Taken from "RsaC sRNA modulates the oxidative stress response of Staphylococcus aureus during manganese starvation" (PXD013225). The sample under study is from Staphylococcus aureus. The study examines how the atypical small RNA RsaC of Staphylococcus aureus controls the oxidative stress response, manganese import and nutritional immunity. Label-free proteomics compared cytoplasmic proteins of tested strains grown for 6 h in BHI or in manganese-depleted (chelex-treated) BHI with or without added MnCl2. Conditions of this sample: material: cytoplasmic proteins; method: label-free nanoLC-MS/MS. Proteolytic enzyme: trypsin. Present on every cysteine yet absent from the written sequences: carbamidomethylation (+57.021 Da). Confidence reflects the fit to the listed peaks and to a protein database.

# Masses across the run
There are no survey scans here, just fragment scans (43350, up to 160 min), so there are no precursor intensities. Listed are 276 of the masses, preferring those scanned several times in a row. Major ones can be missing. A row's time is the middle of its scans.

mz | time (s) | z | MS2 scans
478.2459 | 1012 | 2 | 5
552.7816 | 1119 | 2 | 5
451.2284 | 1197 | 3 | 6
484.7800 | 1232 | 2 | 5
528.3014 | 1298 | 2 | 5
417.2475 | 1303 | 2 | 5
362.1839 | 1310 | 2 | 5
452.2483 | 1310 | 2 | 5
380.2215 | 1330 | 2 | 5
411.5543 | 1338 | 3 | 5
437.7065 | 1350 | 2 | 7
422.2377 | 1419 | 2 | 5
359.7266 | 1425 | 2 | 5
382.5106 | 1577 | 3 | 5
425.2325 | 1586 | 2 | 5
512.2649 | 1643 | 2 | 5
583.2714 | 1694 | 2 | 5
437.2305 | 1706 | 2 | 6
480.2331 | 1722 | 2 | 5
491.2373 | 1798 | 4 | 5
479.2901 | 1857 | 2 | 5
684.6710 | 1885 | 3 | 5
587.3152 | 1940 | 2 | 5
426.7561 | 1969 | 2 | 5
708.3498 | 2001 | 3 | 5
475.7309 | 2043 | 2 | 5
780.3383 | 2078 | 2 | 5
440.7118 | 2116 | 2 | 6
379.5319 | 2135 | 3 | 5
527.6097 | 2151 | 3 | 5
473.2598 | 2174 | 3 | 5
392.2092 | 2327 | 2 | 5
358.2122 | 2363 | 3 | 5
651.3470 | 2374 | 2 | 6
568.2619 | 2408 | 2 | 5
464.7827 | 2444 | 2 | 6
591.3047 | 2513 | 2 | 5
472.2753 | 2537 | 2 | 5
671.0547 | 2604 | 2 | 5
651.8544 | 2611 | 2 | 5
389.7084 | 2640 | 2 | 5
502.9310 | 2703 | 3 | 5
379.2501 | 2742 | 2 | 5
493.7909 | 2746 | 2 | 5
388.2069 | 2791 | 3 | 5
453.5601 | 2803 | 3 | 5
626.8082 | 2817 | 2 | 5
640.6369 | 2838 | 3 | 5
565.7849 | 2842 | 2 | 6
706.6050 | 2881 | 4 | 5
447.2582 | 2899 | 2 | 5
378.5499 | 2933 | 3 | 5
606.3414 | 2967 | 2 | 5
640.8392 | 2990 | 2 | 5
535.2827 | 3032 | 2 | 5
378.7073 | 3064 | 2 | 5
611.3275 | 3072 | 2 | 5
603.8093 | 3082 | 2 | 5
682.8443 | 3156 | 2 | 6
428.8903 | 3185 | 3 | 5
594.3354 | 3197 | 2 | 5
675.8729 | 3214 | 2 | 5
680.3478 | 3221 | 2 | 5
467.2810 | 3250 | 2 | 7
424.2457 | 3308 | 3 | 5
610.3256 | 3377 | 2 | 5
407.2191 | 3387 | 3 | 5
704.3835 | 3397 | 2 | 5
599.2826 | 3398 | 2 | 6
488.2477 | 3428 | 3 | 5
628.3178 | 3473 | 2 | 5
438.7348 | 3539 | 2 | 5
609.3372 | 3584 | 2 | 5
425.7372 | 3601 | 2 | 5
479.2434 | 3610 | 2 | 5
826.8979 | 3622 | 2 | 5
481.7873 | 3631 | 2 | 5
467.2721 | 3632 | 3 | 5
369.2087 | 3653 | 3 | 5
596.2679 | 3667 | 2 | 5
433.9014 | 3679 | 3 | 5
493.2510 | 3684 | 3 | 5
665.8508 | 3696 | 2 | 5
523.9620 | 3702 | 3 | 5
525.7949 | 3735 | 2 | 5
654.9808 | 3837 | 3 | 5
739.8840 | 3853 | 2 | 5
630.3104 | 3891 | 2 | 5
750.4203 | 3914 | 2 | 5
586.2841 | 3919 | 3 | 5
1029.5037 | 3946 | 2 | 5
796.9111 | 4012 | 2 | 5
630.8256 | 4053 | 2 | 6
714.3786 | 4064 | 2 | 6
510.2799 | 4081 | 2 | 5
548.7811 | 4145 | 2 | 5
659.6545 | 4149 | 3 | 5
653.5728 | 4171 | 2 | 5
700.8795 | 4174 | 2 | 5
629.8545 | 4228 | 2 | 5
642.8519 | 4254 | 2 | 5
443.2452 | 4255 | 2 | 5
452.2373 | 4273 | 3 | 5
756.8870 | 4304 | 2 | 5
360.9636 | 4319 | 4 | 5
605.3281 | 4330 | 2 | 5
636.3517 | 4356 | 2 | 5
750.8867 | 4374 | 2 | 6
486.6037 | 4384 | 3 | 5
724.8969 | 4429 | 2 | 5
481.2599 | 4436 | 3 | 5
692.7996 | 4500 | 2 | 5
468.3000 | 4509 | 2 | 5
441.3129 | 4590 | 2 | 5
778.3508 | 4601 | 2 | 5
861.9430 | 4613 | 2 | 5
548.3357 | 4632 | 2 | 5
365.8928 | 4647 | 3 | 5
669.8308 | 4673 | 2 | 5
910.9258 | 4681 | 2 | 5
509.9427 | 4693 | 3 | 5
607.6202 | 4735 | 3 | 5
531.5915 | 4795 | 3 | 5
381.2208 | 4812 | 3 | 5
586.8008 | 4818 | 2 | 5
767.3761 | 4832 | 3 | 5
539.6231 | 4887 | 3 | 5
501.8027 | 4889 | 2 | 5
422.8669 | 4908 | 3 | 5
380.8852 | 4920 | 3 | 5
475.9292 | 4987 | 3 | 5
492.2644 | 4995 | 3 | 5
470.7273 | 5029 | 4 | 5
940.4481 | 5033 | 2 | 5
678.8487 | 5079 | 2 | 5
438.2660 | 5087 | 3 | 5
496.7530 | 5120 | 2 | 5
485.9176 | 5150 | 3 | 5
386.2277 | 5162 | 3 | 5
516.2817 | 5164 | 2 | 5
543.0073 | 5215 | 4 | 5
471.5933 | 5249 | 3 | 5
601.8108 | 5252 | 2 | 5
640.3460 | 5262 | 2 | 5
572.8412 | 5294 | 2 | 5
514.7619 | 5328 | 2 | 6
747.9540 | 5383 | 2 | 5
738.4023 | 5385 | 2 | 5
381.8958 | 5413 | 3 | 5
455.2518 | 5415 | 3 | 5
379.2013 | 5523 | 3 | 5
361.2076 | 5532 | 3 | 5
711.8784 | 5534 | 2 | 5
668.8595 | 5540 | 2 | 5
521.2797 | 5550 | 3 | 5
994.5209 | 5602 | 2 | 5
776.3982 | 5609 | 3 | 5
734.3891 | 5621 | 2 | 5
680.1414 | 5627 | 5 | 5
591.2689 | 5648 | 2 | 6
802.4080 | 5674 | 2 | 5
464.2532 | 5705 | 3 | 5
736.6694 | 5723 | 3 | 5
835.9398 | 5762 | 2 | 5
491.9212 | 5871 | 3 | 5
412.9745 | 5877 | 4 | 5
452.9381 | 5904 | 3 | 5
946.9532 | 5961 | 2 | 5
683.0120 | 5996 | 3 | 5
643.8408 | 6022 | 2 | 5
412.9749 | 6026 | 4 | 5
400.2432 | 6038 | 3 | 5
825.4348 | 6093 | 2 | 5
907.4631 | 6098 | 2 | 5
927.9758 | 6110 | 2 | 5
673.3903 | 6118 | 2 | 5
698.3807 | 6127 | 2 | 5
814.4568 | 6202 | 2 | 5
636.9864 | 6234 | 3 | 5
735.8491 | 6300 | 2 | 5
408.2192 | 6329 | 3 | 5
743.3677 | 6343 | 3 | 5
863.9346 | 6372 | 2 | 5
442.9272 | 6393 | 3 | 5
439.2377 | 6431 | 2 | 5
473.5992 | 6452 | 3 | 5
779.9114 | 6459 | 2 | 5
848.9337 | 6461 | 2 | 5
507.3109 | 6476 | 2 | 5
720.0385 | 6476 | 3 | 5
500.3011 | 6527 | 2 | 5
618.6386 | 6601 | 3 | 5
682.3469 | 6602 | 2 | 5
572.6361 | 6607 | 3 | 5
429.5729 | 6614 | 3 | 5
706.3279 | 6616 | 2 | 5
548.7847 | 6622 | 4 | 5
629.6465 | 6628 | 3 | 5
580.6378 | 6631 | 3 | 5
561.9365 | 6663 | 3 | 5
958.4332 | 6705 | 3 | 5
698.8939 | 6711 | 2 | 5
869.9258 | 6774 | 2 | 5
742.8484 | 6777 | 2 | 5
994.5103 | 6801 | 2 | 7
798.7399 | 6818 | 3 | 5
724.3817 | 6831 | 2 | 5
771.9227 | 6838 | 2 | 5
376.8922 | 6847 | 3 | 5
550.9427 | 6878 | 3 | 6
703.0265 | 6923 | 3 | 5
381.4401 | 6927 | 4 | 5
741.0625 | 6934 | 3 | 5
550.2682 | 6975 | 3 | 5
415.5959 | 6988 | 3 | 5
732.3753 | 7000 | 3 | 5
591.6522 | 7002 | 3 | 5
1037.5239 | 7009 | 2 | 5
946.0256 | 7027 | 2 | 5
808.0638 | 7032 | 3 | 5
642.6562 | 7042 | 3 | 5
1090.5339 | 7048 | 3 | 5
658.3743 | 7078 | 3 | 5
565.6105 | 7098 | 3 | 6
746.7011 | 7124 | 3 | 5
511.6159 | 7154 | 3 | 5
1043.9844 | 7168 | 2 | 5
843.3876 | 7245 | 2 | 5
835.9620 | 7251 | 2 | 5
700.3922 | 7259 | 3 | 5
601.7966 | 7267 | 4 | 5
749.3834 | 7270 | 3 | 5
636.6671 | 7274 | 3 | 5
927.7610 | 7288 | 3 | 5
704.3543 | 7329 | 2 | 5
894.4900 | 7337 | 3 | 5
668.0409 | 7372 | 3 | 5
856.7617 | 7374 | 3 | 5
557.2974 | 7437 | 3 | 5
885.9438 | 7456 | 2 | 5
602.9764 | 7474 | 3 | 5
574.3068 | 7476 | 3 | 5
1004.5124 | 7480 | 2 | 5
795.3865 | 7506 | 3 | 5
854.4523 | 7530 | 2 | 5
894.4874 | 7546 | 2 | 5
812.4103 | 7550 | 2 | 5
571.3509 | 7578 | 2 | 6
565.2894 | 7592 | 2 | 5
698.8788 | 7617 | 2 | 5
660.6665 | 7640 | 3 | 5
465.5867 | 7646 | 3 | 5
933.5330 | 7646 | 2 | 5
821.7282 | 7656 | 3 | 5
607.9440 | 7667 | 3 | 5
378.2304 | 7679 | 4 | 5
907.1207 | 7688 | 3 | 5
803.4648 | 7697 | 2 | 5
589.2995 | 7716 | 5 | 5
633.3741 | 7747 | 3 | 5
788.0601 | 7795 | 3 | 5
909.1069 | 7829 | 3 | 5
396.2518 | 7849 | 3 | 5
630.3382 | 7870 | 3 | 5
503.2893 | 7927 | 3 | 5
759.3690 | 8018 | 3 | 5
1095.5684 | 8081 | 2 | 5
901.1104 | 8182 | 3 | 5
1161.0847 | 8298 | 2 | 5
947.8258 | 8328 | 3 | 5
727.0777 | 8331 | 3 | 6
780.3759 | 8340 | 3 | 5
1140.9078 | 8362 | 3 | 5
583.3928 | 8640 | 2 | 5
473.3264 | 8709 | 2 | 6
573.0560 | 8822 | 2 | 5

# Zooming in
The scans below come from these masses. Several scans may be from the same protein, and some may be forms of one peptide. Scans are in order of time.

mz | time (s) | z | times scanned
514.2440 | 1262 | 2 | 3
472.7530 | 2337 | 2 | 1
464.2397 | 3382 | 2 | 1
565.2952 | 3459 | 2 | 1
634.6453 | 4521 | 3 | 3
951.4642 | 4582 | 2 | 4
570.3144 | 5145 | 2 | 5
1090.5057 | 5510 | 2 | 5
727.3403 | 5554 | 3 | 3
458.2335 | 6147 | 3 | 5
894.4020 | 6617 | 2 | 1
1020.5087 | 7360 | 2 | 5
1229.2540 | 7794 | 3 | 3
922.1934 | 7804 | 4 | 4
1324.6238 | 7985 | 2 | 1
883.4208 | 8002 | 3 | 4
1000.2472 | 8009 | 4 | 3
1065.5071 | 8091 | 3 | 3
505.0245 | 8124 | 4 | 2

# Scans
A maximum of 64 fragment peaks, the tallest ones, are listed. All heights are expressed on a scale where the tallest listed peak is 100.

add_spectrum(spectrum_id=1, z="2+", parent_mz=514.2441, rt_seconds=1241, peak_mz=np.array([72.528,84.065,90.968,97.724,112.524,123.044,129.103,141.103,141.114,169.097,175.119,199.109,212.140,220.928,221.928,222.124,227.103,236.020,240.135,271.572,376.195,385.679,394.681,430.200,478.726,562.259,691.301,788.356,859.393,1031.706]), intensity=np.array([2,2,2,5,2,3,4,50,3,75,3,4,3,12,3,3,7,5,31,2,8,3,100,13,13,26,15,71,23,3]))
Labelled peaks: 175.119 is y1; 376.195 is y4; 562.259 is y6; 691.301 is y7; 788.356 is y8; 394.681 is y8^2+; 859.393 is y9; 430.200 is y9^2+; 478.726 is y10^2+; 169.097 is b2; 240.135 is b3; 385.679 is y8-H2O^2+; 222.124 is b3-H2O; 141.103 is a2; 212.140 is a3; 199.109 is int(PE-CO); 227.103 is int(PE)
Peptide: APAPEGEGGSR - 99%
Source protein: 3-oxoacyl-[acyl-carrier-protein] synthase 2 (fabF, Q5TKS0)

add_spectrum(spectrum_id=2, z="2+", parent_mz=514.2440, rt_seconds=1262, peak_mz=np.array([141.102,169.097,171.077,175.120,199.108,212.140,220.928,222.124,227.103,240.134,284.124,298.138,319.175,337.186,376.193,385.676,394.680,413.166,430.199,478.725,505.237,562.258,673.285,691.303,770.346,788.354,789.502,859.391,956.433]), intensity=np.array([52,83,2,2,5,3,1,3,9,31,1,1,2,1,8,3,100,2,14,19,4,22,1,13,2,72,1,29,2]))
Same precursor as scan 1 and at about the same time. The peaks in common include scan 1's y4, y6, y7, y8, y8^2+, y9, y9^2+ and y10^2+.
Labelled peaks: 175.120 is y1; 319.175 is y3; 376.193 is y4; 505.237 is y5; 562.258 is y6; 691.303 is y7; 788.354 is y8; 394.680 is y8^2+; 859.391 is y9; 430.199 is y9^2+; 478.725 is y10^2+; 169.097 is b2; 240.134 is b3; 337.186 is b4; 673.285 is y7-H2O; 770.346 is y8-H2O; 385.676 is y8-H2O^2+; 222.124 is b3-H2O; 141.102 is a2; 212.140 is a3; 199.108 is int(PE-CO); 227.103 is int(PE); 284.124 is int(PEG); 298.138 is int(APE); 413.166 is int(PEGE)
Peptide: APAPEGEGGSR - 99%
Source protein: 3-oxoacyl-[acyl-carrier-protein] synthase 2 (fabF, Q5TKS0)

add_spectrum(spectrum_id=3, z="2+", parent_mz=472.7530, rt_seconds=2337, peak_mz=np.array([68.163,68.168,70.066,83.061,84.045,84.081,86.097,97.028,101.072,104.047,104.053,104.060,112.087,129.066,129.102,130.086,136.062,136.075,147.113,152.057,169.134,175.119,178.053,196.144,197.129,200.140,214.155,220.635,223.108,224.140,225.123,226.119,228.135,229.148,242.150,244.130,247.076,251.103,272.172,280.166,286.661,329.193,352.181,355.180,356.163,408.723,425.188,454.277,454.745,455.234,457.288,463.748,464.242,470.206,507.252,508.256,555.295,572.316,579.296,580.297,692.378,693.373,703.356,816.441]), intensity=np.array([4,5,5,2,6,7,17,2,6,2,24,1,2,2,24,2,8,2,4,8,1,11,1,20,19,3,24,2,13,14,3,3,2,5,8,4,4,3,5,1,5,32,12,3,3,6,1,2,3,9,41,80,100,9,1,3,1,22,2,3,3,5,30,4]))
Labelled peaks: 175.119 is y1; 272.172 is y2; 329.193 is y3; 457.288 is y4; 229.148 is y4^2+; 572.316 is y5; 286.661 is y5^2+; 703.356 is y6; 352.181 is y6^2+; 816.441 is y7; 408.723 is y7^2+; 242.150 is b2; 220.635 is y4-NH3^2+; 555.295 is y5-NH3; 224.140 is b2-H2O; 225.123 is b2-NH3; 355.180 is b3-H2O; 356.163 is b3-NH3; 470.206 is b4-H2O; 101.072 is a1; 214.155 is a2; 463.748 is prec-H2O^2+; 464.242 is prec-NH3^2+; 244.130 is int(DK); 247.076 is int(MD); 70.066 is immonium P; 84.045 is immonium Q-NH3; 84.081 is immonium K-NH3; 86.097 is immonium L/I; 104.053 is immonium M; 112.087 is immonium R-NH3
Peptide: QLMDKGPR - 99%
Source protein: 3-oxoacyl-[acyl-carrier-protein] synthase 2 (fabF, Q5TKS0)

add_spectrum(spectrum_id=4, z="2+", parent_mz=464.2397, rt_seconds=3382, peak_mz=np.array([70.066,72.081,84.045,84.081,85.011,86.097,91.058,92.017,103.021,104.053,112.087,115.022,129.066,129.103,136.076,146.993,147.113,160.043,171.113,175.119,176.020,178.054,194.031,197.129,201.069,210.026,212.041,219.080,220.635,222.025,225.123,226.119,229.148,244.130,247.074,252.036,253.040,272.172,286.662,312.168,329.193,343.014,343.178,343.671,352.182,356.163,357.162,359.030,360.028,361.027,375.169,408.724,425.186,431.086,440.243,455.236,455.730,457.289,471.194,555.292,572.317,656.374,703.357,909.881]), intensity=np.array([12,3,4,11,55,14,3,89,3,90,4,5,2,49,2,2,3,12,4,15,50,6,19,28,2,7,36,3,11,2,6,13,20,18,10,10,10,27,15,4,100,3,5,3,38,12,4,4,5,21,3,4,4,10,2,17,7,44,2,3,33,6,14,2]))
Against scan 3, the neutral mass is about 17.03 Da lighter. Recurring here: that scan's y3, y4, y4^2+, y5, y5^2+, y6, y6^2+ and y7^2+. Moved by the same mass: that scan's b2 to 225.123.
Labelled peaks: 175.119 is y1; 272.172 is y2; 329.193 is y3; 457.289 is y4; 229.148 is y4^2+; 572.317 is y5; 286.662 is y5^2+; 703.357 is y6; 352.182 is y6^2+; 408.724 is y7^2+; 225.123 is b2; 356.163 is b3; 471.194 is b4; 312.168 is y3-NH3; 220.635 is y4-NH3^2+; 555.292 is y5-NH3; 343.178 is y6-H2O^2+; 343.671 is y6-NH3^2+; 84.045 is a1; 197.129 is a2; 455.236 is prec-H2O^2+; 455.730 is prec-NH3^2+; 219.080 is int(MD-CO); 244.130 is int(DK); 247.074 is int(MD); 375.169 is int(MDK); 70.066 is immonium P; 84.081 is immonium K-NH3; 86.097 is immonium L/I; 104.053 is immonium M; 112.087 is immonium R-NH3
Peptide: [-17.0265]-QLMDKGPR - 99%
Source protein: 3-oxoacyl-[acyl-carrier-protein] synthase 2 (fabF, Q5TKS0)

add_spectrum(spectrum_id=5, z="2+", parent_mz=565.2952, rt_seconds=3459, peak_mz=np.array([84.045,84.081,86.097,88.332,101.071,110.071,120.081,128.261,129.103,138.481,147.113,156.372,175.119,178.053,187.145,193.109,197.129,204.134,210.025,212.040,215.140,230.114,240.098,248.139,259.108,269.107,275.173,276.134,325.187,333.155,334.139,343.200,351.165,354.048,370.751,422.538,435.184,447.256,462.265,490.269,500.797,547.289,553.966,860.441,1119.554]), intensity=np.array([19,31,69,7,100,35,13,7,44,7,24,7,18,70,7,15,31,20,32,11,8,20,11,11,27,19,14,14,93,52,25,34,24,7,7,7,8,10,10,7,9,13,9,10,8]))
Labelled peaks: no assignments
Peptide: unknown

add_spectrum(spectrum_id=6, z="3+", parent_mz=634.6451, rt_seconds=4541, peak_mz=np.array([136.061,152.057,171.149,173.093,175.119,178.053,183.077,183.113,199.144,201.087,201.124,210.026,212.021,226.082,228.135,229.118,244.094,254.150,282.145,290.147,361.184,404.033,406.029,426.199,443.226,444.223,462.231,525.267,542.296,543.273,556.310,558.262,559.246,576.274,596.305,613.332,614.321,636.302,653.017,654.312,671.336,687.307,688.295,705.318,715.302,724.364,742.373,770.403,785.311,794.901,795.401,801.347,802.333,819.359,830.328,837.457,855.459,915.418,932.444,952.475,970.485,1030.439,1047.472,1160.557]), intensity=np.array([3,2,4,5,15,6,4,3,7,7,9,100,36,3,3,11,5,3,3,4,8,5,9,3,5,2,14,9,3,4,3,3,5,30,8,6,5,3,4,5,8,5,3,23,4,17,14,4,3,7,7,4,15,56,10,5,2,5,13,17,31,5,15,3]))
Labelled peaks: 175.119 is y1; 290.147 is y2; 361.184 is y3; 462.231 is y4; 576.274 is y5; 705.318 is y6; 819.359 is y7; 932.444 is y8; 1047.472 is y9; 1160.557 is y10; 201.087 is b2; 543.273 is b5; 614.321 is b6; 742.373 is b7; 855.459 is b8; 970.485 is b9; 444.223 is y4-H2O; 558.262 is y5-H2O; 559.246 is y5-NH3; 687.307 is y6-H2O; 688.295 is y6-NH3; 801.347 is y7-H2O; 802.333 is y7-NH3; 915.418 is y8-NH3; 1030.439 is y9-NH3; 636.302 is y11-NH3^2+; 183.077 is b2-H2O; 282.145 is b3-H2O; 525.267 is b5-H2O; 596.305 is b6-H2O; 724.364 is b7-H2O; 952.475 is b9-H2O; 173.093 is a2; 201.124 is int(LD-CO); 226.082 is int(NE-H2O); 228.135 is int(IN); 229.118 is int(LD); 244.094 is int(NE); 443.226 is int(KDAQ)
Peptide: EAVKDAQLDINENTADR - 99%
Source protein: 3-oxoacyl-[acyl-carrier-protein] synthase 2 (fabF, Q5TKS0)

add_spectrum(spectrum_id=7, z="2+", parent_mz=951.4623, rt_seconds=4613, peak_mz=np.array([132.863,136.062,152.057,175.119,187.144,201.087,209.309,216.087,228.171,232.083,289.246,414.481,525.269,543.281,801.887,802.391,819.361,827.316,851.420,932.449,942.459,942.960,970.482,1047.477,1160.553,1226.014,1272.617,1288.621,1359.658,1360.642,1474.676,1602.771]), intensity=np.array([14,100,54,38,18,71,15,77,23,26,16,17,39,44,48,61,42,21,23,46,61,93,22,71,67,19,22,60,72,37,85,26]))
Same neutral mass as scan 6, at another charge. The peaks in common include that scan's b2, b5, b9, y1, y7, y8, y9 and y10.
Labelled peaks: 175.119 is y1; 819.361 is y7; 932.449 is y8; 1047.477 is y9; 1160.553 is y10; 1288.621 is y11; 1359.658 is y12; 1474.676 is y13; 1602.771 is y14; 801.887 is y14^2+; 851.420 is y15^2+; 201.087 is b2; 543.281 is b5; 970.482 is b9; 525.269 is b5-H2O; 942.459 is prec-H2O^2+; 942.960 is prec-NH3^2+; 228.171 is int(VK); 802.391 is y14^2+ isotope
Peptide: EAVKDAQLDINENTADR - 99%
Source protein: 3-oxoacyl-[acyl-carrier-protein] synthase 2 (fabF, Q5TKS0)

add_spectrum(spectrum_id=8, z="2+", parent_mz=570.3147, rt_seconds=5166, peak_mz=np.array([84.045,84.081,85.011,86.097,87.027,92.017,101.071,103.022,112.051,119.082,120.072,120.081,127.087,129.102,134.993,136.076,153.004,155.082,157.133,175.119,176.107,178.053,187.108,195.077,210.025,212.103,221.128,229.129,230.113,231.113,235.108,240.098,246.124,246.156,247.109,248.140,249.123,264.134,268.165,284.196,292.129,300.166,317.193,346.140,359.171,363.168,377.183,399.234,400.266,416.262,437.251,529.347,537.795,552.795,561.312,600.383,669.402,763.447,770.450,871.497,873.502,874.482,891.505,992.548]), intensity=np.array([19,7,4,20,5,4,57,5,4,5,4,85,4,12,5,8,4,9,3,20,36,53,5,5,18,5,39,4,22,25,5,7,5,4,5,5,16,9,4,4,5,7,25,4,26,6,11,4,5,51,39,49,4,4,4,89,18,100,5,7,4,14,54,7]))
Labelled peaks: 175.119 is y1; 246.156 is y2; 317.193 is y3; 416.262 is y4; 529.347 is y5; 600.383 is y6; 763.447 is y7; 891.505 is y8; 992.548 is y9; 249.123 is b2; 377.183 is b3; 229.129 is y2-NH3; 300.166 is y3-NH3; 399.234 is y4-NH3; 874.482 is y8-NH3; 231.113 is b2-H2O; 359.171 is b3-H2O; 221.128 is a2; 561.312 is prec-H2O^2+; 212.103 is int(TQ-H2O); 230.113 is int(TQ); 235.108 is int(YA); 264.134 is int(QY-CO); 284.196 is int(AIV); 292.129 is int(QY); 363.168 is int(QYA); 84.045 is immonium Q-NH3; 86.097 is immonium L/I; 101.071 is immonium Q; 120.081 is immonium F; 136.076 is immonium Y
Peptide: FTQYAIVAAR - 99%
Source protein: 3-oxoacyl-[acyl-carrier-protein] synthase 2 (fabF, Q5TKS0)
Further peaks fit a co-eluting peptide: GPLTTPIGGGIR (2+, m/z 569.83): 155.082 is b2; 268.165 is b3; 669.402 is y7; 770.450 is y8; 871.497 is y9

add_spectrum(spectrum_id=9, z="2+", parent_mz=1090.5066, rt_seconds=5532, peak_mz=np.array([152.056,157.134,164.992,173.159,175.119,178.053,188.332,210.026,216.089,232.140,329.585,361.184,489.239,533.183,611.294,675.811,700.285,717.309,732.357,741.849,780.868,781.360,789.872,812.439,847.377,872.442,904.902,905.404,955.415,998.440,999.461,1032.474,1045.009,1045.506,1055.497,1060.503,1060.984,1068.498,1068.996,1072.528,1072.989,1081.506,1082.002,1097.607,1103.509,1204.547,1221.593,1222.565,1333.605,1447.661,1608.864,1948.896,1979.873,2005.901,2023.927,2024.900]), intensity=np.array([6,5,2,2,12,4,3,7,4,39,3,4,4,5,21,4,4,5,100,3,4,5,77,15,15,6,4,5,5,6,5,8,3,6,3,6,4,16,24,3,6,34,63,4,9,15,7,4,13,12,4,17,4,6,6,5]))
Labelled peaks: 175.119 is y1; 232.140 is y2; 361.184 is y3; 489.239 is y4; 1221.593 is y10; 611.294 is y10^2+; 675.811 is y11^2+; 732.357 is y12^2+; 789.872 is y13^2+; 847.377 is y14^2+; 998.440 is y17^2+; 717.309 is b7; 1447.661 is b13; 1948.896 is b17; 2005.901 is b18; 872.442 is y7-NH3; 1032.474 is y8-NH3; 1103.509 is y9-NH3; 1204.547 is y10-NH3; 1333.605 is y11-NH3; 780.868 is y13-H2O^2+; 781.360 is y13-NH3^2+; 700.285 is b7-NH3; 157.134 is a2; 1081.506 is prec-H2O^2+; 1082.002 is prec-NH3^2+
Peptide: ALSTNDDIETACRPFQEGR - 99%
Source protein: 3-oxoacyl-[acyl-carrier-protein] synthase 2 (fabF, Q5TKS0)

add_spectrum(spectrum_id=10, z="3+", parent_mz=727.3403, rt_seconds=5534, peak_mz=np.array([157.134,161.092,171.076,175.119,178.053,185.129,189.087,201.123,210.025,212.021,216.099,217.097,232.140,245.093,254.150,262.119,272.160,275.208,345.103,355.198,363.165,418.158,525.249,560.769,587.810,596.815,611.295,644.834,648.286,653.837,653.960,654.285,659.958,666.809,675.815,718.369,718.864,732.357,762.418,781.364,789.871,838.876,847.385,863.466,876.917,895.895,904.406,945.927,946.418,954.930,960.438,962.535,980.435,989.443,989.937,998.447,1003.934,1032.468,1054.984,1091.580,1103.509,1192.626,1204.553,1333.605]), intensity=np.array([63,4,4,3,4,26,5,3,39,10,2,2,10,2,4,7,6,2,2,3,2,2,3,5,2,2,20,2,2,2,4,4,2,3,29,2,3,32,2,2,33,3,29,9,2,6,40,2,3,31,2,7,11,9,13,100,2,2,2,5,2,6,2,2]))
Same neutral mass as scan 9, in a different charge state and at about the same time. The peaks in common include scan 9's y1, y2, y10^2+, y11^2+, y12^2+, y13^2+, y14^2+ and y17^2+.
Labelled peaks: 175.119 is y1; 232.140 is y2; 525.249 is y8^2+; 560.769 is y9^2+; 611.295 is y10^2+; 675.815 is y11^2+; 732.357 is y12^2+; 789.871 is y13^2+; 847.385 is y14^2+; 904.406 is y15^2+; 954.930 is y16^2+; 998.447 is y17^2+; 1054.984 is y18^2+; 185.129 is b2; 272.160 is b3; 1032.468 is y8-NH3; 1103.509 is y9-NH3; 1204.553 is y10-NH3; 1333.605 is y11-NH3; 666.809 is y11-H2O^2+; 781.364 is y13-NH3^2+; 838.876 is y14-NH3^2+; 895.895 is y15-NH3^2+; 945.927 is y16-H2O^2+; 946.418 is y16-NH3^2+; 989.443 is y17-H2O^2+; 989.937 is y17-NH3^2+; 254.150 is b3-H2O; 355.198 is b4-H2O; 157.134 is a2; 161.092 is int(ST-CO); 171.076 is int(ST-H2O); 189.087 is int(ST); 201.123 is int(LS); 216.099 is int(TN); 345.103 is int(NDD); 418.158 is int(STND)
Peptide: ALSTNDDIETACRPFQEGR - 99%
Source protein: 3-oxoacyl-[acyl-carrier-protein] synthase 2 (fabF, Q5TKS0)

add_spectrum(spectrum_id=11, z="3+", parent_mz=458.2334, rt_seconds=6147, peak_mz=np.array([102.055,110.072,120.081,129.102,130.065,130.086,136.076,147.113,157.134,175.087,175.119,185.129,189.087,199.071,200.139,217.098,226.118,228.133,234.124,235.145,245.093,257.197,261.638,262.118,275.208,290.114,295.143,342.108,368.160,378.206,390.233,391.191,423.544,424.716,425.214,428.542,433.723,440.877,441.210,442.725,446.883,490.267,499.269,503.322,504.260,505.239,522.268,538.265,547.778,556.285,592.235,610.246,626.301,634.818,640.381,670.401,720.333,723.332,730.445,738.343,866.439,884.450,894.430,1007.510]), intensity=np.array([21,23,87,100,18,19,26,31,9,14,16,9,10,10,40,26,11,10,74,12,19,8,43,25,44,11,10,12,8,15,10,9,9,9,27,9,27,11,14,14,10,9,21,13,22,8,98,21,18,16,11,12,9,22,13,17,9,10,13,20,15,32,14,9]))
Labelled peaks: 147.113 is y1; 275.208 is y2; 390.233 is y3; 503.322 is y4; 640.381 is y5; 378.206 is y6^2+; 884.450 is y7; 442.725 is y7^2+; 499.269 is y8^2+; 556.285 is y9^2+; 262.118 is b2; 129.102 is y1-H2O; 130.086 is y1-NH3; 257.197 is y2-H2O; 866.439 is y7-H2O; 433.723 is y7-H2O^2+; 490.267 is y8-H2O^2+; 547.778 is y9-NH3^2+; 245.093 is b2-NH3; 234.124 is a2; 102.055 is immonium E; 110.072 is immonium H; 120.081 is immonium F
Peptide: NFNIEDHIDKK - 99%
Source protein: 3-oxoacyl-[acyl-carrier-protein] synthase 2 (fabF, Q5TKS0)

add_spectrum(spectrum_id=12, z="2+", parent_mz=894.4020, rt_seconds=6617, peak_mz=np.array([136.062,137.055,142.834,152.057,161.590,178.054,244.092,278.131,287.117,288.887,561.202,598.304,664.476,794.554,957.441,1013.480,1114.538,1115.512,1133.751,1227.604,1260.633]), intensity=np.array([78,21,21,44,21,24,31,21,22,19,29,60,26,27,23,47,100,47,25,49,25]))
Labelled peaks: 287.117 is y2; 598.304 is y5; 1013.480 is y10; 1114.538 is y11; 1227.604 is y12; 244.092 is b3; 561.202 is b6
Peptide: GDADAMITGGTEAPITHM - 90%
Source protein: 3-oxoacyl-[acyl-carrier-protein] synthase 2 (fabF, Q5TKS0)

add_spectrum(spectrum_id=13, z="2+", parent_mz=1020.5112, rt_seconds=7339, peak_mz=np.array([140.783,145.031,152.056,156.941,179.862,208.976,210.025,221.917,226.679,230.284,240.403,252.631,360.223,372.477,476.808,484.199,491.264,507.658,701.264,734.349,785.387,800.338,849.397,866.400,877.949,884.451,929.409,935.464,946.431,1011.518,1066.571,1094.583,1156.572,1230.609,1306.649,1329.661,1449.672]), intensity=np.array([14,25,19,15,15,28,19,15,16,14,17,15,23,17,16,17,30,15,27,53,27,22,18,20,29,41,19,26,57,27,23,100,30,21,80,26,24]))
Labelled peaks: no assignments
Peptide: no peptide assigned

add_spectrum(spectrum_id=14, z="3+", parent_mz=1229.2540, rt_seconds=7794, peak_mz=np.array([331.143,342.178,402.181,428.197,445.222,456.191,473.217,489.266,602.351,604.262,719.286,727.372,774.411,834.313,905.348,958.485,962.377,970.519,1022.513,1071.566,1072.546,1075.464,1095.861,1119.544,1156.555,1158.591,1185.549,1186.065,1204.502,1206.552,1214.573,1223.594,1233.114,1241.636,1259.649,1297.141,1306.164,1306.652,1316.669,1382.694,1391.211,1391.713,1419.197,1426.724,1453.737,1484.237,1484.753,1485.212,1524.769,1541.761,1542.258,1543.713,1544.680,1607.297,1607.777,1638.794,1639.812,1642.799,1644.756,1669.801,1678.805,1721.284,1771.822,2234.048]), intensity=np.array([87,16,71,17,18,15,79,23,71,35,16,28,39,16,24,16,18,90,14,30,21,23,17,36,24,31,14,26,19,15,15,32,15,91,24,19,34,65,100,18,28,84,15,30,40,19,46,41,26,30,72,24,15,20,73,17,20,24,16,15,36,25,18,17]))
Labelled peaks: 489.266 is y4; 602.351 is y5; 774.411 is y7; 970.519 is y9; 1071.566 is y10; 1158.591 is y11; 1259.649 is y12; 1316.669 is y13; 1453.737 is y14; 727.372 is y14^2+; 1524.769 is y15; 1638.794 is y16; 1241.636 is y23^2+; 1306.164 is y24^2+; 1391.211 is y26^2+; 1426.724 is y27^2+; 1484.237 is y28^2+; 1541.761 is y29^2+; 1607.297 is y30^2+; 1642.799 is y31^2+; 331.143 is b3; 402.181 is b4; 473.217 is b5; 604.262 is b6; 719.286 is b7; 834.313 is b8; 905.348 is b9; 962.377 is b10; 1075.464 is b11; 1204.502 is b12; 1544.680 is b15; 1771.822 is b17; 1185.549 is b22^2+; 1485.212 is b29^2+; 1233.114 is y23-NH3^2+; 1297.141 is y24-H2O^2+; 1382.694 is y26-NH3^2+; 1669.801 is y32-NH3^2+; 456.191 is b5-NH3; 445.222 is a5; 1223.594 is prec-NH3^3+; 1391.713 is y26^2+ isotope; 1542.258 is y29^2+ isotope
Peptide: AMQAAMDDAGIEPKDVQYLNAHGTSTPVGDLNEVK - 99%
Source protein: 3-oxoacyl-[acyl-carrier-protein] synthase 2 (fabF, Q5TKS0)

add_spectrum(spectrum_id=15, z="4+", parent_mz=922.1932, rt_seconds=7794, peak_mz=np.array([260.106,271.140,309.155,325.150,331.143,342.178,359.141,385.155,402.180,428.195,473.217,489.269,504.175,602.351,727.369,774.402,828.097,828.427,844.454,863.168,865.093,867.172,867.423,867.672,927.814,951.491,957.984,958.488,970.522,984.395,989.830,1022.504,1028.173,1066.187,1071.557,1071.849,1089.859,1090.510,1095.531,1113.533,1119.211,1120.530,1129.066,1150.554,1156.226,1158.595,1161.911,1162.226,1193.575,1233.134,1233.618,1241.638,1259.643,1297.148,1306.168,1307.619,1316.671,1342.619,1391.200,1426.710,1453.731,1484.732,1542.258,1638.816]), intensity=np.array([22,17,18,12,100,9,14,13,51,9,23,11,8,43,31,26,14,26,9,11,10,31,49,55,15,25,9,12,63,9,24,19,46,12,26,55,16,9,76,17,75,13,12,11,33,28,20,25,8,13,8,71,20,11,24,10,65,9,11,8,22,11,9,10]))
The same neutral mass as scan 14, in a different charge state and at about the same time. Shared peaks include scan 14's y13, y14, y14^2+, y16, y23^2+, y24^2+, y26^2+ and y27^2+.
Labelled peaks: 489.269 is y4; 602.351 is y5; 774.402 is y7; 970.522 is y9; 1071.557 is y10; 1158.595 is y11; 1259.643 is y12; 1316.671 is y13; 1453.731 is y14; 727.369 is y14^2+; 1638.816 is y16; 957.984 is y18^2+; 1129.066 is y21^2+; 1241.638 is y23^2+; 828.097 is y23^3+; 1306.168 is y24^2+; 1391.200 is y26^2+; 927.814 is y26^3+; 1426.710 is y27^2+; 951.491 is y27^3+; 989.830 is y28^3+; 1028.173 is y29^3+; 1071.849 is y30^3+; 1095.531 is y31^3+; 1119.211 is y32^3+; 1161.911 is y33^3+; 331.143 is b3; 402.180 is b4; 473.217 is b5; 1120.530 is y21-NH3^2+; 1233.134 is y23-NH3^2+; 1297.148 is y24-H2O^2+; 385.155 is b4-NH3; 260.106 is int(MQ); 271.140 is int(QAA); 828.427 is y23^3+ isotope; 958.488 is y18^2+ isotope
Peptide: AMQAAMDDAGIEPKDVQYLNAHGTSTPVGDLNEVK - 99%
Source protein: 3-oxoacyl-[acyl-carrier-protein] synthase 2 (fabF, Q5TKS0)

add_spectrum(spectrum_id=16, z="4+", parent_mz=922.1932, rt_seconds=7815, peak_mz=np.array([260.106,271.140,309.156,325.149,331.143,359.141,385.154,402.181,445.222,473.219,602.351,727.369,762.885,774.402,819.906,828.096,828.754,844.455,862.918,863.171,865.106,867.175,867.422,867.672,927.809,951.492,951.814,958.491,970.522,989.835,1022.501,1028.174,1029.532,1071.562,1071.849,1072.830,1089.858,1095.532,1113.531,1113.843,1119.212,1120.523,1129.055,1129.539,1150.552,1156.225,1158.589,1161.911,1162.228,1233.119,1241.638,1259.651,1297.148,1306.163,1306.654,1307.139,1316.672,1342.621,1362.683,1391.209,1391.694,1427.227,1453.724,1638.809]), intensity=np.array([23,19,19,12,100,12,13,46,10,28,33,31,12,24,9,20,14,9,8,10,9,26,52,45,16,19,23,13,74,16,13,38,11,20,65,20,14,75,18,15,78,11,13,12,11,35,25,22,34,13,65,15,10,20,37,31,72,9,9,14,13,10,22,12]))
The same precursor as scan 15 and at about the same time. Recurring here: that scan's y26^3+, y27^3+, y28^3+, y29^3+, y30^3+, y31^3+, y32^3+ and y33^3+.
Labelled peaks: 602.351 is y5; 774.402 is y7; 970.522 is y9; 1071.562 is y10; 1158.589 is y11; 1259.651 is y12; 1316.672 is y13; 1453.724 is y14; 727.369 is y14^2+; 762.885 is y15^2+; 1638.809 is y16; 819.906 is y16^2+; 1129.055 is y21^2+; 1241.638 is y23^2+; 828.096 is y23^3+; 1306.163 is y24^2+; 1362.683 is y25^2+; 1391.209 is y26^2+; 927.809 is y26^3+; 951.492 is y27^3+; 989.835 is y28^3+; 1028.174 is y29^3+; 1071.849 is y30^3+; 1095.532 is y31^3+; 1119.212 is y32^3+; 1161.911 is y33^3+; 331.143 is b3; 402.181 is b4; 473.219 is b5; 1233.119 is y23-NH3^2+; 1297.148 is y24-H2O^2+; 385.154 is b4-NH3; 445.222 is a5; 260.106 is int(MQ); 271.140 is int(QAA); 1306.654 is y24^2+ isotope
Peptide: AMQAAMDDAGIEPKDVQYLNAHGTSTPVGDLNEVK - 99%
Source protein: 3-oxoacyl-[acyl-carrier-protein] synthase 2 (fabF, Q5TKS0)

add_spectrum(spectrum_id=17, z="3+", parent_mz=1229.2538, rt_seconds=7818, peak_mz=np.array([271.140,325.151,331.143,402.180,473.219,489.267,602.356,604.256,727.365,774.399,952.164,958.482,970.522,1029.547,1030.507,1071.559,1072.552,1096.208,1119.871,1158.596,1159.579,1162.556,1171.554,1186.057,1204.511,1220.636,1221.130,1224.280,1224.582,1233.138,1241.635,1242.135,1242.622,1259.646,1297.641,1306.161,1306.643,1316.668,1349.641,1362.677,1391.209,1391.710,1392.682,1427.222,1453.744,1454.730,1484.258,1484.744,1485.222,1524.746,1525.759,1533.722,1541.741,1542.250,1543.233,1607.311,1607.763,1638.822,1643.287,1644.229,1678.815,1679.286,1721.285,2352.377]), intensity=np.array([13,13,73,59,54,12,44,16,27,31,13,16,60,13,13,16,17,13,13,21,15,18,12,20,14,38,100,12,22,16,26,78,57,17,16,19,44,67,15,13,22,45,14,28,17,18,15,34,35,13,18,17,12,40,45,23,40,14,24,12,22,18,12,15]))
Same precursor as scan 14 and at about the same time. Recurring here: that scan's y14^2+, y15, y16, y23^2+, y24^2+, y26^2+, y28^2+ and y29^2+.
Labelled peaks: 489.267 is y4; 602.356 is y5; 774.399 is y7; 970.522 is y9; 1071.559 is y10; 1158.596 is y11; 1259.646 is y12; 1316.668 is y13; 1453.744 is y14; 727.365 is y14^2+; 1524.746 is y15; 1638.822 is y16; 1241.635 is y23^2+; 1306.161 is y24^2+; 1362.677 is y25^2+; 1391.209 is y26^2+; 1484.258 is y28^2+; 1541.741 is y29^2+; 331.143 is b3; 402.180 is b4; 473.219 is b5; 604.256 is b6; 1204.511 is b12; 1242.622 is y12-NH3; 1233.138 is y23-NH3^2+; 1297.641 is y24-NH3^2+; 1349.641 is b26-H2O^2+; 1533.722 is b30-H2O^2+; 271.140 is int(QAA); 1391.710 is y26^2+ isotope; 1525.759 is y15 isotope; 1542.250 is y29^2+ isotope
Peptide: AMQAAMDDAGIEPKDVQYLNAHGTSTPVGDLNEVK - 99%
Source protein: 3-oxoacyl-[acyl-carrier-protein] synthase 2 (fabF, Q5TKS0)

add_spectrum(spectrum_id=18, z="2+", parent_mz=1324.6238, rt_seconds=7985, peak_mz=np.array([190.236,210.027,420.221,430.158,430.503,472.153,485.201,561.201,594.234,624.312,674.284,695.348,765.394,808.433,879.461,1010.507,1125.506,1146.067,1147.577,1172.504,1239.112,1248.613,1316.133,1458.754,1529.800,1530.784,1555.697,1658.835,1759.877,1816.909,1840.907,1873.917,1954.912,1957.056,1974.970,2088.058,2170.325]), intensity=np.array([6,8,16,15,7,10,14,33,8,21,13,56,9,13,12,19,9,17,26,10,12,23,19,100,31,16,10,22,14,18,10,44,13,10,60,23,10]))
Relative to scan 12, this peptide measures about 860.44 Da heavier. Recurring here: scan 12's b6. Moved by the same mass: scan 12's y2 to 1147.577 (y11 here), y5 to 1458.754 (y14 here), y10 to 1873.917 (y19 here), y11 to 1974.970 (y20 here), y12 to 2088.058 (y21 here).
Labelled peaks: 420.221 is y4; 624.312 is y6; 695.348 is y7; 808.433 is y8; 879.461 is y9; 1010.507 is y10; 1147.577 is y11; 1248.613 is y12; 1458.754 is y14; 1529.800 is y15; 765.394 is y15^2+; 1658.835 is y16; 1759.877 is y17; 1816.909 is y18; 1873.917 is y19; 1974.970 is y20; 2088.058 is y21; 430.158 is b5; 561.201 is b6; 674.284 is b7; 1172.504 is b13-H2O; 1316.133 is prec-NH3^2+
Peptide: GDADAMITGGTEAPITHMAIAGFSASR - 99%
Source protein: 3-oxoacyl-[acyl-carrier-protein] synthase 2 (fabF, Q5TKS0)

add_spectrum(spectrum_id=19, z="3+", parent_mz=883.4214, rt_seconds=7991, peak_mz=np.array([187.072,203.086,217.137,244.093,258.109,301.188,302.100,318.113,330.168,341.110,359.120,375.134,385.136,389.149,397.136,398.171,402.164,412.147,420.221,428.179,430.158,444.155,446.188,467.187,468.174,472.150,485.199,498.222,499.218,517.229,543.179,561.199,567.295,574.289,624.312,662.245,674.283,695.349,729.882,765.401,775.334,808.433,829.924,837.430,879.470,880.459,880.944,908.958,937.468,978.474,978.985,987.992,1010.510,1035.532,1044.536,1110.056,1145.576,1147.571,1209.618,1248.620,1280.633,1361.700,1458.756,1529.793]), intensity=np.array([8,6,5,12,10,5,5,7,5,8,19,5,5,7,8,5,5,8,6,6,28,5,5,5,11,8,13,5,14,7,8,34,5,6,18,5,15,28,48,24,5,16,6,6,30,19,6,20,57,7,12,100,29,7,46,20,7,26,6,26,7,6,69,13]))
Same neutral mass as scan 18, in a different charge state and at about the same time. The peaks in common include scan 18's y8, y9, y10, y11, y12, y14, y15 and y15^2+.
Labelled peaks: 420.221 is y4; 567.295 is y5; 624.312 is y6; 695.349 is y7; 808.433 is y8; 879.470 is y9; 1010.510 is y10; 1147.571 is y11; 574.289 is y11^2+; 1248.620 is y12; 1361.700 is y13; 1458.756 is y14; 729.882 is y14^2+; 1529.793 is y15; 765.401 is y15^2+; 829.924 is y16^2+; 908.958 is y18^2+; 937.468 is y19^2+; 987.992 is y20^2+; 1044.536 is y21^2+; 1110.056 is y22^2+; 1145.576 is y23^2+; 244.093 is b3; 359.120 is b4; 430.158 is b5; 561.199 is b6; 674.283 is b7; 775.334 is b8; 978.985 is y20-H2O^2+; 1035.532 is y21-H2O^2+; 341.110 is b4-H2O; 412.147 is b5-H2O; 402.164 is a5; 187.072 is int(DA); 203.086 is int(AM); 258.109 is int(ADA); 302.100 is int(DAD); 318.113 is int(DAM); 389.149 is int(ADAM)
Peptide: GDADAMITGGTEAPITHMAIAGFSASR - 99%
Source protein: 3-oxoacyl-[acyl-carrier-protein] synthase 2 (fabF, Q5TKS0)

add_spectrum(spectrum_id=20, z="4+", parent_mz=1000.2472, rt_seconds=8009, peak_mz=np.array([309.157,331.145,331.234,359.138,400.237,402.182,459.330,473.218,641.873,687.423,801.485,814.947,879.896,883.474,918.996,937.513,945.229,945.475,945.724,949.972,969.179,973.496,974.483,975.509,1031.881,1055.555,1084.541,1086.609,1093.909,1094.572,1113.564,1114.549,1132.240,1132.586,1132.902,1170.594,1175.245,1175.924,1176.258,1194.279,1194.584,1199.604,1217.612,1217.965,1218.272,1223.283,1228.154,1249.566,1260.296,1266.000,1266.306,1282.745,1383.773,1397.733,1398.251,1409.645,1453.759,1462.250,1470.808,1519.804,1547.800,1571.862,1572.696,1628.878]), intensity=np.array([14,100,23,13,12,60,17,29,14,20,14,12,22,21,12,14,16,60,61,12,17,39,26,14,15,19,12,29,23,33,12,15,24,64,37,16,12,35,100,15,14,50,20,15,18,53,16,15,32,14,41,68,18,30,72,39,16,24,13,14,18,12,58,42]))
Against scan 15, this peptide measures about 312.22 Da heavier. Recurring here: that scan's b3, b4 and b5. Shifted by that mass: scan 15's y4 to 801.485 (y7 here), y7 to 1086.609 (y10 here), y9 to 1282.745 (y12 here), y10 to 1383.773 (y13 here), y11 to 1470.808 (y14 here).
Labelled peaks: 331.234 is y3; 459.330 is y4; 801.485 is y7; 1086.609 is y10; 1282.745 is y12; 641.873 is y12^2+; 1383.773 is y13; 1470.808 is y14; 1571.862 is y15; 1628.878 is y16; 814.947 is y16^2+; 883.474 is y17^2+; 918.996 is y18^2+; 1397.733 is y26^2+; 1462.250 is y27^2+; 1031.881 is y29^3+; 1055.555 is y30^3+; 1093.909 is y31^3+; 1132.240 is y32^3+; 1175.924 is y33^3+; 1199.604 is y34^3+; 1223.283 is y35^3+; 331.145 is b3; 402.182 is b4; 473.218 is b5; 1453.759 is y27-NH3^2+; 1176.258 is y33^3+ isotope
Peptide: AMQAAMDDAGIEPKDVQYLNAHGTSTPVGDLNEVKAIK - 99%
Source protein: 3-oxoacyl-[acyl-carrier-protein] synthase 2 (fabF, Q5TKS0)

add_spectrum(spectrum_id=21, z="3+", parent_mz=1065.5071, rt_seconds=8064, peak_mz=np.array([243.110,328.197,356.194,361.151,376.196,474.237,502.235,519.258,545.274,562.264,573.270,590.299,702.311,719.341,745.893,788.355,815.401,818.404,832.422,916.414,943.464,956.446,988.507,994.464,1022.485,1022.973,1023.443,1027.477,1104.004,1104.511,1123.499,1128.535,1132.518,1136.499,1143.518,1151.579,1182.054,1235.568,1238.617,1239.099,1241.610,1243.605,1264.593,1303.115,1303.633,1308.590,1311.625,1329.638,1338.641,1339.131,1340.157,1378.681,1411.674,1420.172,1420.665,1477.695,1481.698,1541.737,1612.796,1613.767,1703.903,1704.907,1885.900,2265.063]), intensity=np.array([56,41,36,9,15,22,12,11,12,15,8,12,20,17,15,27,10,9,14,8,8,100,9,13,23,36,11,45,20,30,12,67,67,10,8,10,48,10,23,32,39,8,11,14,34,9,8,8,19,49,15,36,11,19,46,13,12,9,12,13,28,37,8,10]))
Compared with scan 1, the neutral mass is about 2167.03 Da heavier. The peaks in common include that scan's y4, y6 and y8.
Labelled peaks: 376.196 is y4; 562.264 is y6; 788.355 is y8; 956.446 is y10; 1027.477 is y11; 1128.535 is y12; 1241.610 is y13; 1378.681 is y14; 1541.737 is y15; 1612.796 is y16; 1885.900 is y19; 1022.485 is y21^2+; 1104.004 is y22^2+; 1132.518 is y23^2+; 1182.054 is y24^2+; 1303.115 is y26^2+; 1338.641 is y27^2+; 1420.172 is y28^2+; 243.110 is b3; 356.194 is b4; 519.258 is b5; 590.299 is b6; 719.341 is b7; 832.422 is b8; 988.507 is b10; 1151.579 is b11; 1123.499 is y23-H2O^2+; 1329.638 is y27-H2O^2+; 1411.674 is y28-NH3^2+; 502.235 is b5-NH3; 573.270 is b6-NH3; 702.311 is b7-NH3; 815.401 is b8-NH3; 1243.605 is b25-H2O^2+; 328.197 is a4; 1104.511 is y22^2+ isotope; 1339.131 is y27^2+ isotope; 1420.665 is y28^2+ isotope
Peptide: GANIYAEIVGYGTTGDAYHITAPAPEGEGGSR - 99%
Source protein: 3-oxoacyl-[acyl-carrier-protein] synthase 2 (fabF, Q5TKS0)

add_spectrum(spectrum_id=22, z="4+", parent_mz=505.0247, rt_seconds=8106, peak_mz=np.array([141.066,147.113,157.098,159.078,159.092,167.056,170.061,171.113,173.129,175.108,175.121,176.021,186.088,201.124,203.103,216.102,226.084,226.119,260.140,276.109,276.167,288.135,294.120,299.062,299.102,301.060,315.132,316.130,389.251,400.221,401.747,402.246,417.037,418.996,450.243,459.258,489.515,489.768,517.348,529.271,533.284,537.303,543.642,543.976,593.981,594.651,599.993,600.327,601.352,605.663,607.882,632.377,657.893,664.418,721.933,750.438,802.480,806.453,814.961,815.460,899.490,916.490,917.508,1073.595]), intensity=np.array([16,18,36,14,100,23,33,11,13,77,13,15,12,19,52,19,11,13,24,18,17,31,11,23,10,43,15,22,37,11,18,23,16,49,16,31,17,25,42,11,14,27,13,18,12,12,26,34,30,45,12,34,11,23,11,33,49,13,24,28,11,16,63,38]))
Labelled peaks: 175.121 is y1; 276.167 is y2; 389.251 is y3; 517.348 is y4; 632.377 is y5; 802.480 is y7; 401.747 is y7^2+; 917.508 is y8; 459.258 is y8^2+; 1073.595 is y10; 537.303 is y10^2+; 601.352 is y11^2+; 657.893 is y12^2+; 750.438 is y14^2+; 814.961 is y15^2+; 543.642 is y15^3+; 605.663 is y16^3+; 203.103 is b2; 899.490 is y8-H2O; 806.453 is y15-NH3^2+; 175.108 is a2; 157.098 is int(GV); 171.113 is int(GI); 186.088 is int(NA); 260.140 is int(TW-CO); 288.135 is int(TW); 315.132 is int(ENA); 316.130 is int(WE); 400.221 is int(KGVN[+0.9840]); 159.092 is immonium W; 543.976 is y15^3+ isotope; 815.460 is y15^2+ isotope
Peptide: TTWENALKGVN[+0.9840]GIDKITR - 99%
Source protein: 3-oxoacyl-[acyl-carrier-protein] synthase 2 (fabF, Q5TKS0)

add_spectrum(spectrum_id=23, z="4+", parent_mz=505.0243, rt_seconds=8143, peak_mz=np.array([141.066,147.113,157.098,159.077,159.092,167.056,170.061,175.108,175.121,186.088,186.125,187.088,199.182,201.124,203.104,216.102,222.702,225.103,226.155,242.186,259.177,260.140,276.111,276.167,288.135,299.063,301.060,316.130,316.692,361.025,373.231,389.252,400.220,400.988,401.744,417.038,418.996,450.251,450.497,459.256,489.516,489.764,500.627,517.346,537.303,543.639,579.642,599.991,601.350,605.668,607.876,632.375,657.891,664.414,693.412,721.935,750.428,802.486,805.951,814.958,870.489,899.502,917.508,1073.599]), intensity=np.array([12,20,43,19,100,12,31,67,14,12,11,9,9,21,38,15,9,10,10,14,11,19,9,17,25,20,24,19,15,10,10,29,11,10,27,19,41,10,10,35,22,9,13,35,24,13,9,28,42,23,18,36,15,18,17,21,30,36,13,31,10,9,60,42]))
The same precursor as scan 22. Shared peaks include scan 22's y10, y10^2+, y11^2+, y12^2+, y14^2+, y15^2+, y15^3+ and y16^3+.
Labelled peaks: 175.121 is y1; 276.167 is y2; 389.252 is y3; 517.346 is y4; 259.177 is y4^2+; 632.375 is y5; 316.692 is y5^2+; 373.231 is y6^2+; 802.486 is y7; 401.744 is y7^2+; 917.508 is y8; 459.256 is y8^2+; 1073.599 is y10; 537.303 is y10^2+; 601.350 is y11^2+; 657.891 is y12^2+; 693.412 is y13^2+; 750.428 is y14^2+; 500.627 is y14^3+; 814.958 is y15^2+; 543.639 is y15^3+; 605.668 is y16^3+; 203.104 is b2; 186.125 is y3-H2O^2+; 899.502 is y8-H2O; 450.251 is y8-H2O^2+; 805.951 is y15-H2O^2+; 175.108 is a2; 157.098 is int(GV); 186.088 is int(NA); 242.186 is int(LK); 260.140 is int(TW-CO); 288.135 is int(TW); 316.130 is int(WE); 400.220 is int(KGVN[+0.9840]); 159.092 is immonium W
Peptide: TTWENALKGVN[+0.9840]GIDKITR - 99%
Source protein: 3-oxoacyl-[acyl-carrier-protein] synthase 2 (fabF, Q5TKS0)

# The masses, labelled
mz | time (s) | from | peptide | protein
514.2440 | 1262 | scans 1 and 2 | APAPEGEGGSR | fabF
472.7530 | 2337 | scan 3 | QLMDKGPR | fabF
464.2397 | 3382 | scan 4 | [-17.0265]-QLMDKGPR | fabF
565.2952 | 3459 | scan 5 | unknown | -
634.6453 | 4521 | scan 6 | EAVKDAQLDINENTADR | fabF
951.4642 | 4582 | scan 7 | EAVKDAQLDINENTADR | fabF
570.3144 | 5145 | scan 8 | FTQYAIVAAR | fabF
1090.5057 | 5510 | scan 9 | ALSTNDDIETACRPFQEGR | fabF
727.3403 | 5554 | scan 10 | ALSTNDDIETACRPFQEGR | fabF
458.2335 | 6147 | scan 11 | NFNIEDHIDKK | fabF
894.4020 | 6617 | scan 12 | GDADAMITGGTEAPITHM | fabF
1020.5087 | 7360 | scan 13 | unknown | -
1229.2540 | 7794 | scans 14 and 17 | AMQAAMDDAGIEPKDVQYLNAHGTSTPVGDLNEVK | fabF
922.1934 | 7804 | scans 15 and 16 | AMQAAMDDAGIEPKDVQYLNAHGTSTPVGDLNEVK | fabF
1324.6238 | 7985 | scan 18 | GDADAMITGGTEAPITHMAIAGFSASR | fabF
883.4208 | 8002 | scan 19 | GDADAMITGGTEAPITHMAIAGFSASR | fabF
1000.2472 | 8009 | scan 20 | AMQAAMDDAGIEPKDVQYLNAHGTSTPVGDLNEVKAIK | fabF
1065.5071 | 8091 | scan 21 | GANIYAEIVGYGTTGDAYHITAPAPEGEGGSR | fabF
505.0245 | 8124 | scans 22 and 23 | TTWENALKGVN[+0.9840]GIDKITR | fabF

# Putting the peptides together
- Scans 1, 2, 3, 4, 6, 7, 8, 9, 10, 11, 12, 14, 15, 16, 17, 18, 19, 20, 21, 22 and 23: 12 peptides of 3-oxoacyl-[acyl-carrier-protein] synthase 2 (fabF, Q5TKS0). These scans cover residues 17-34, 50-60, 68-94, 115-122, 175-220 and 244-313 of its 403 residues.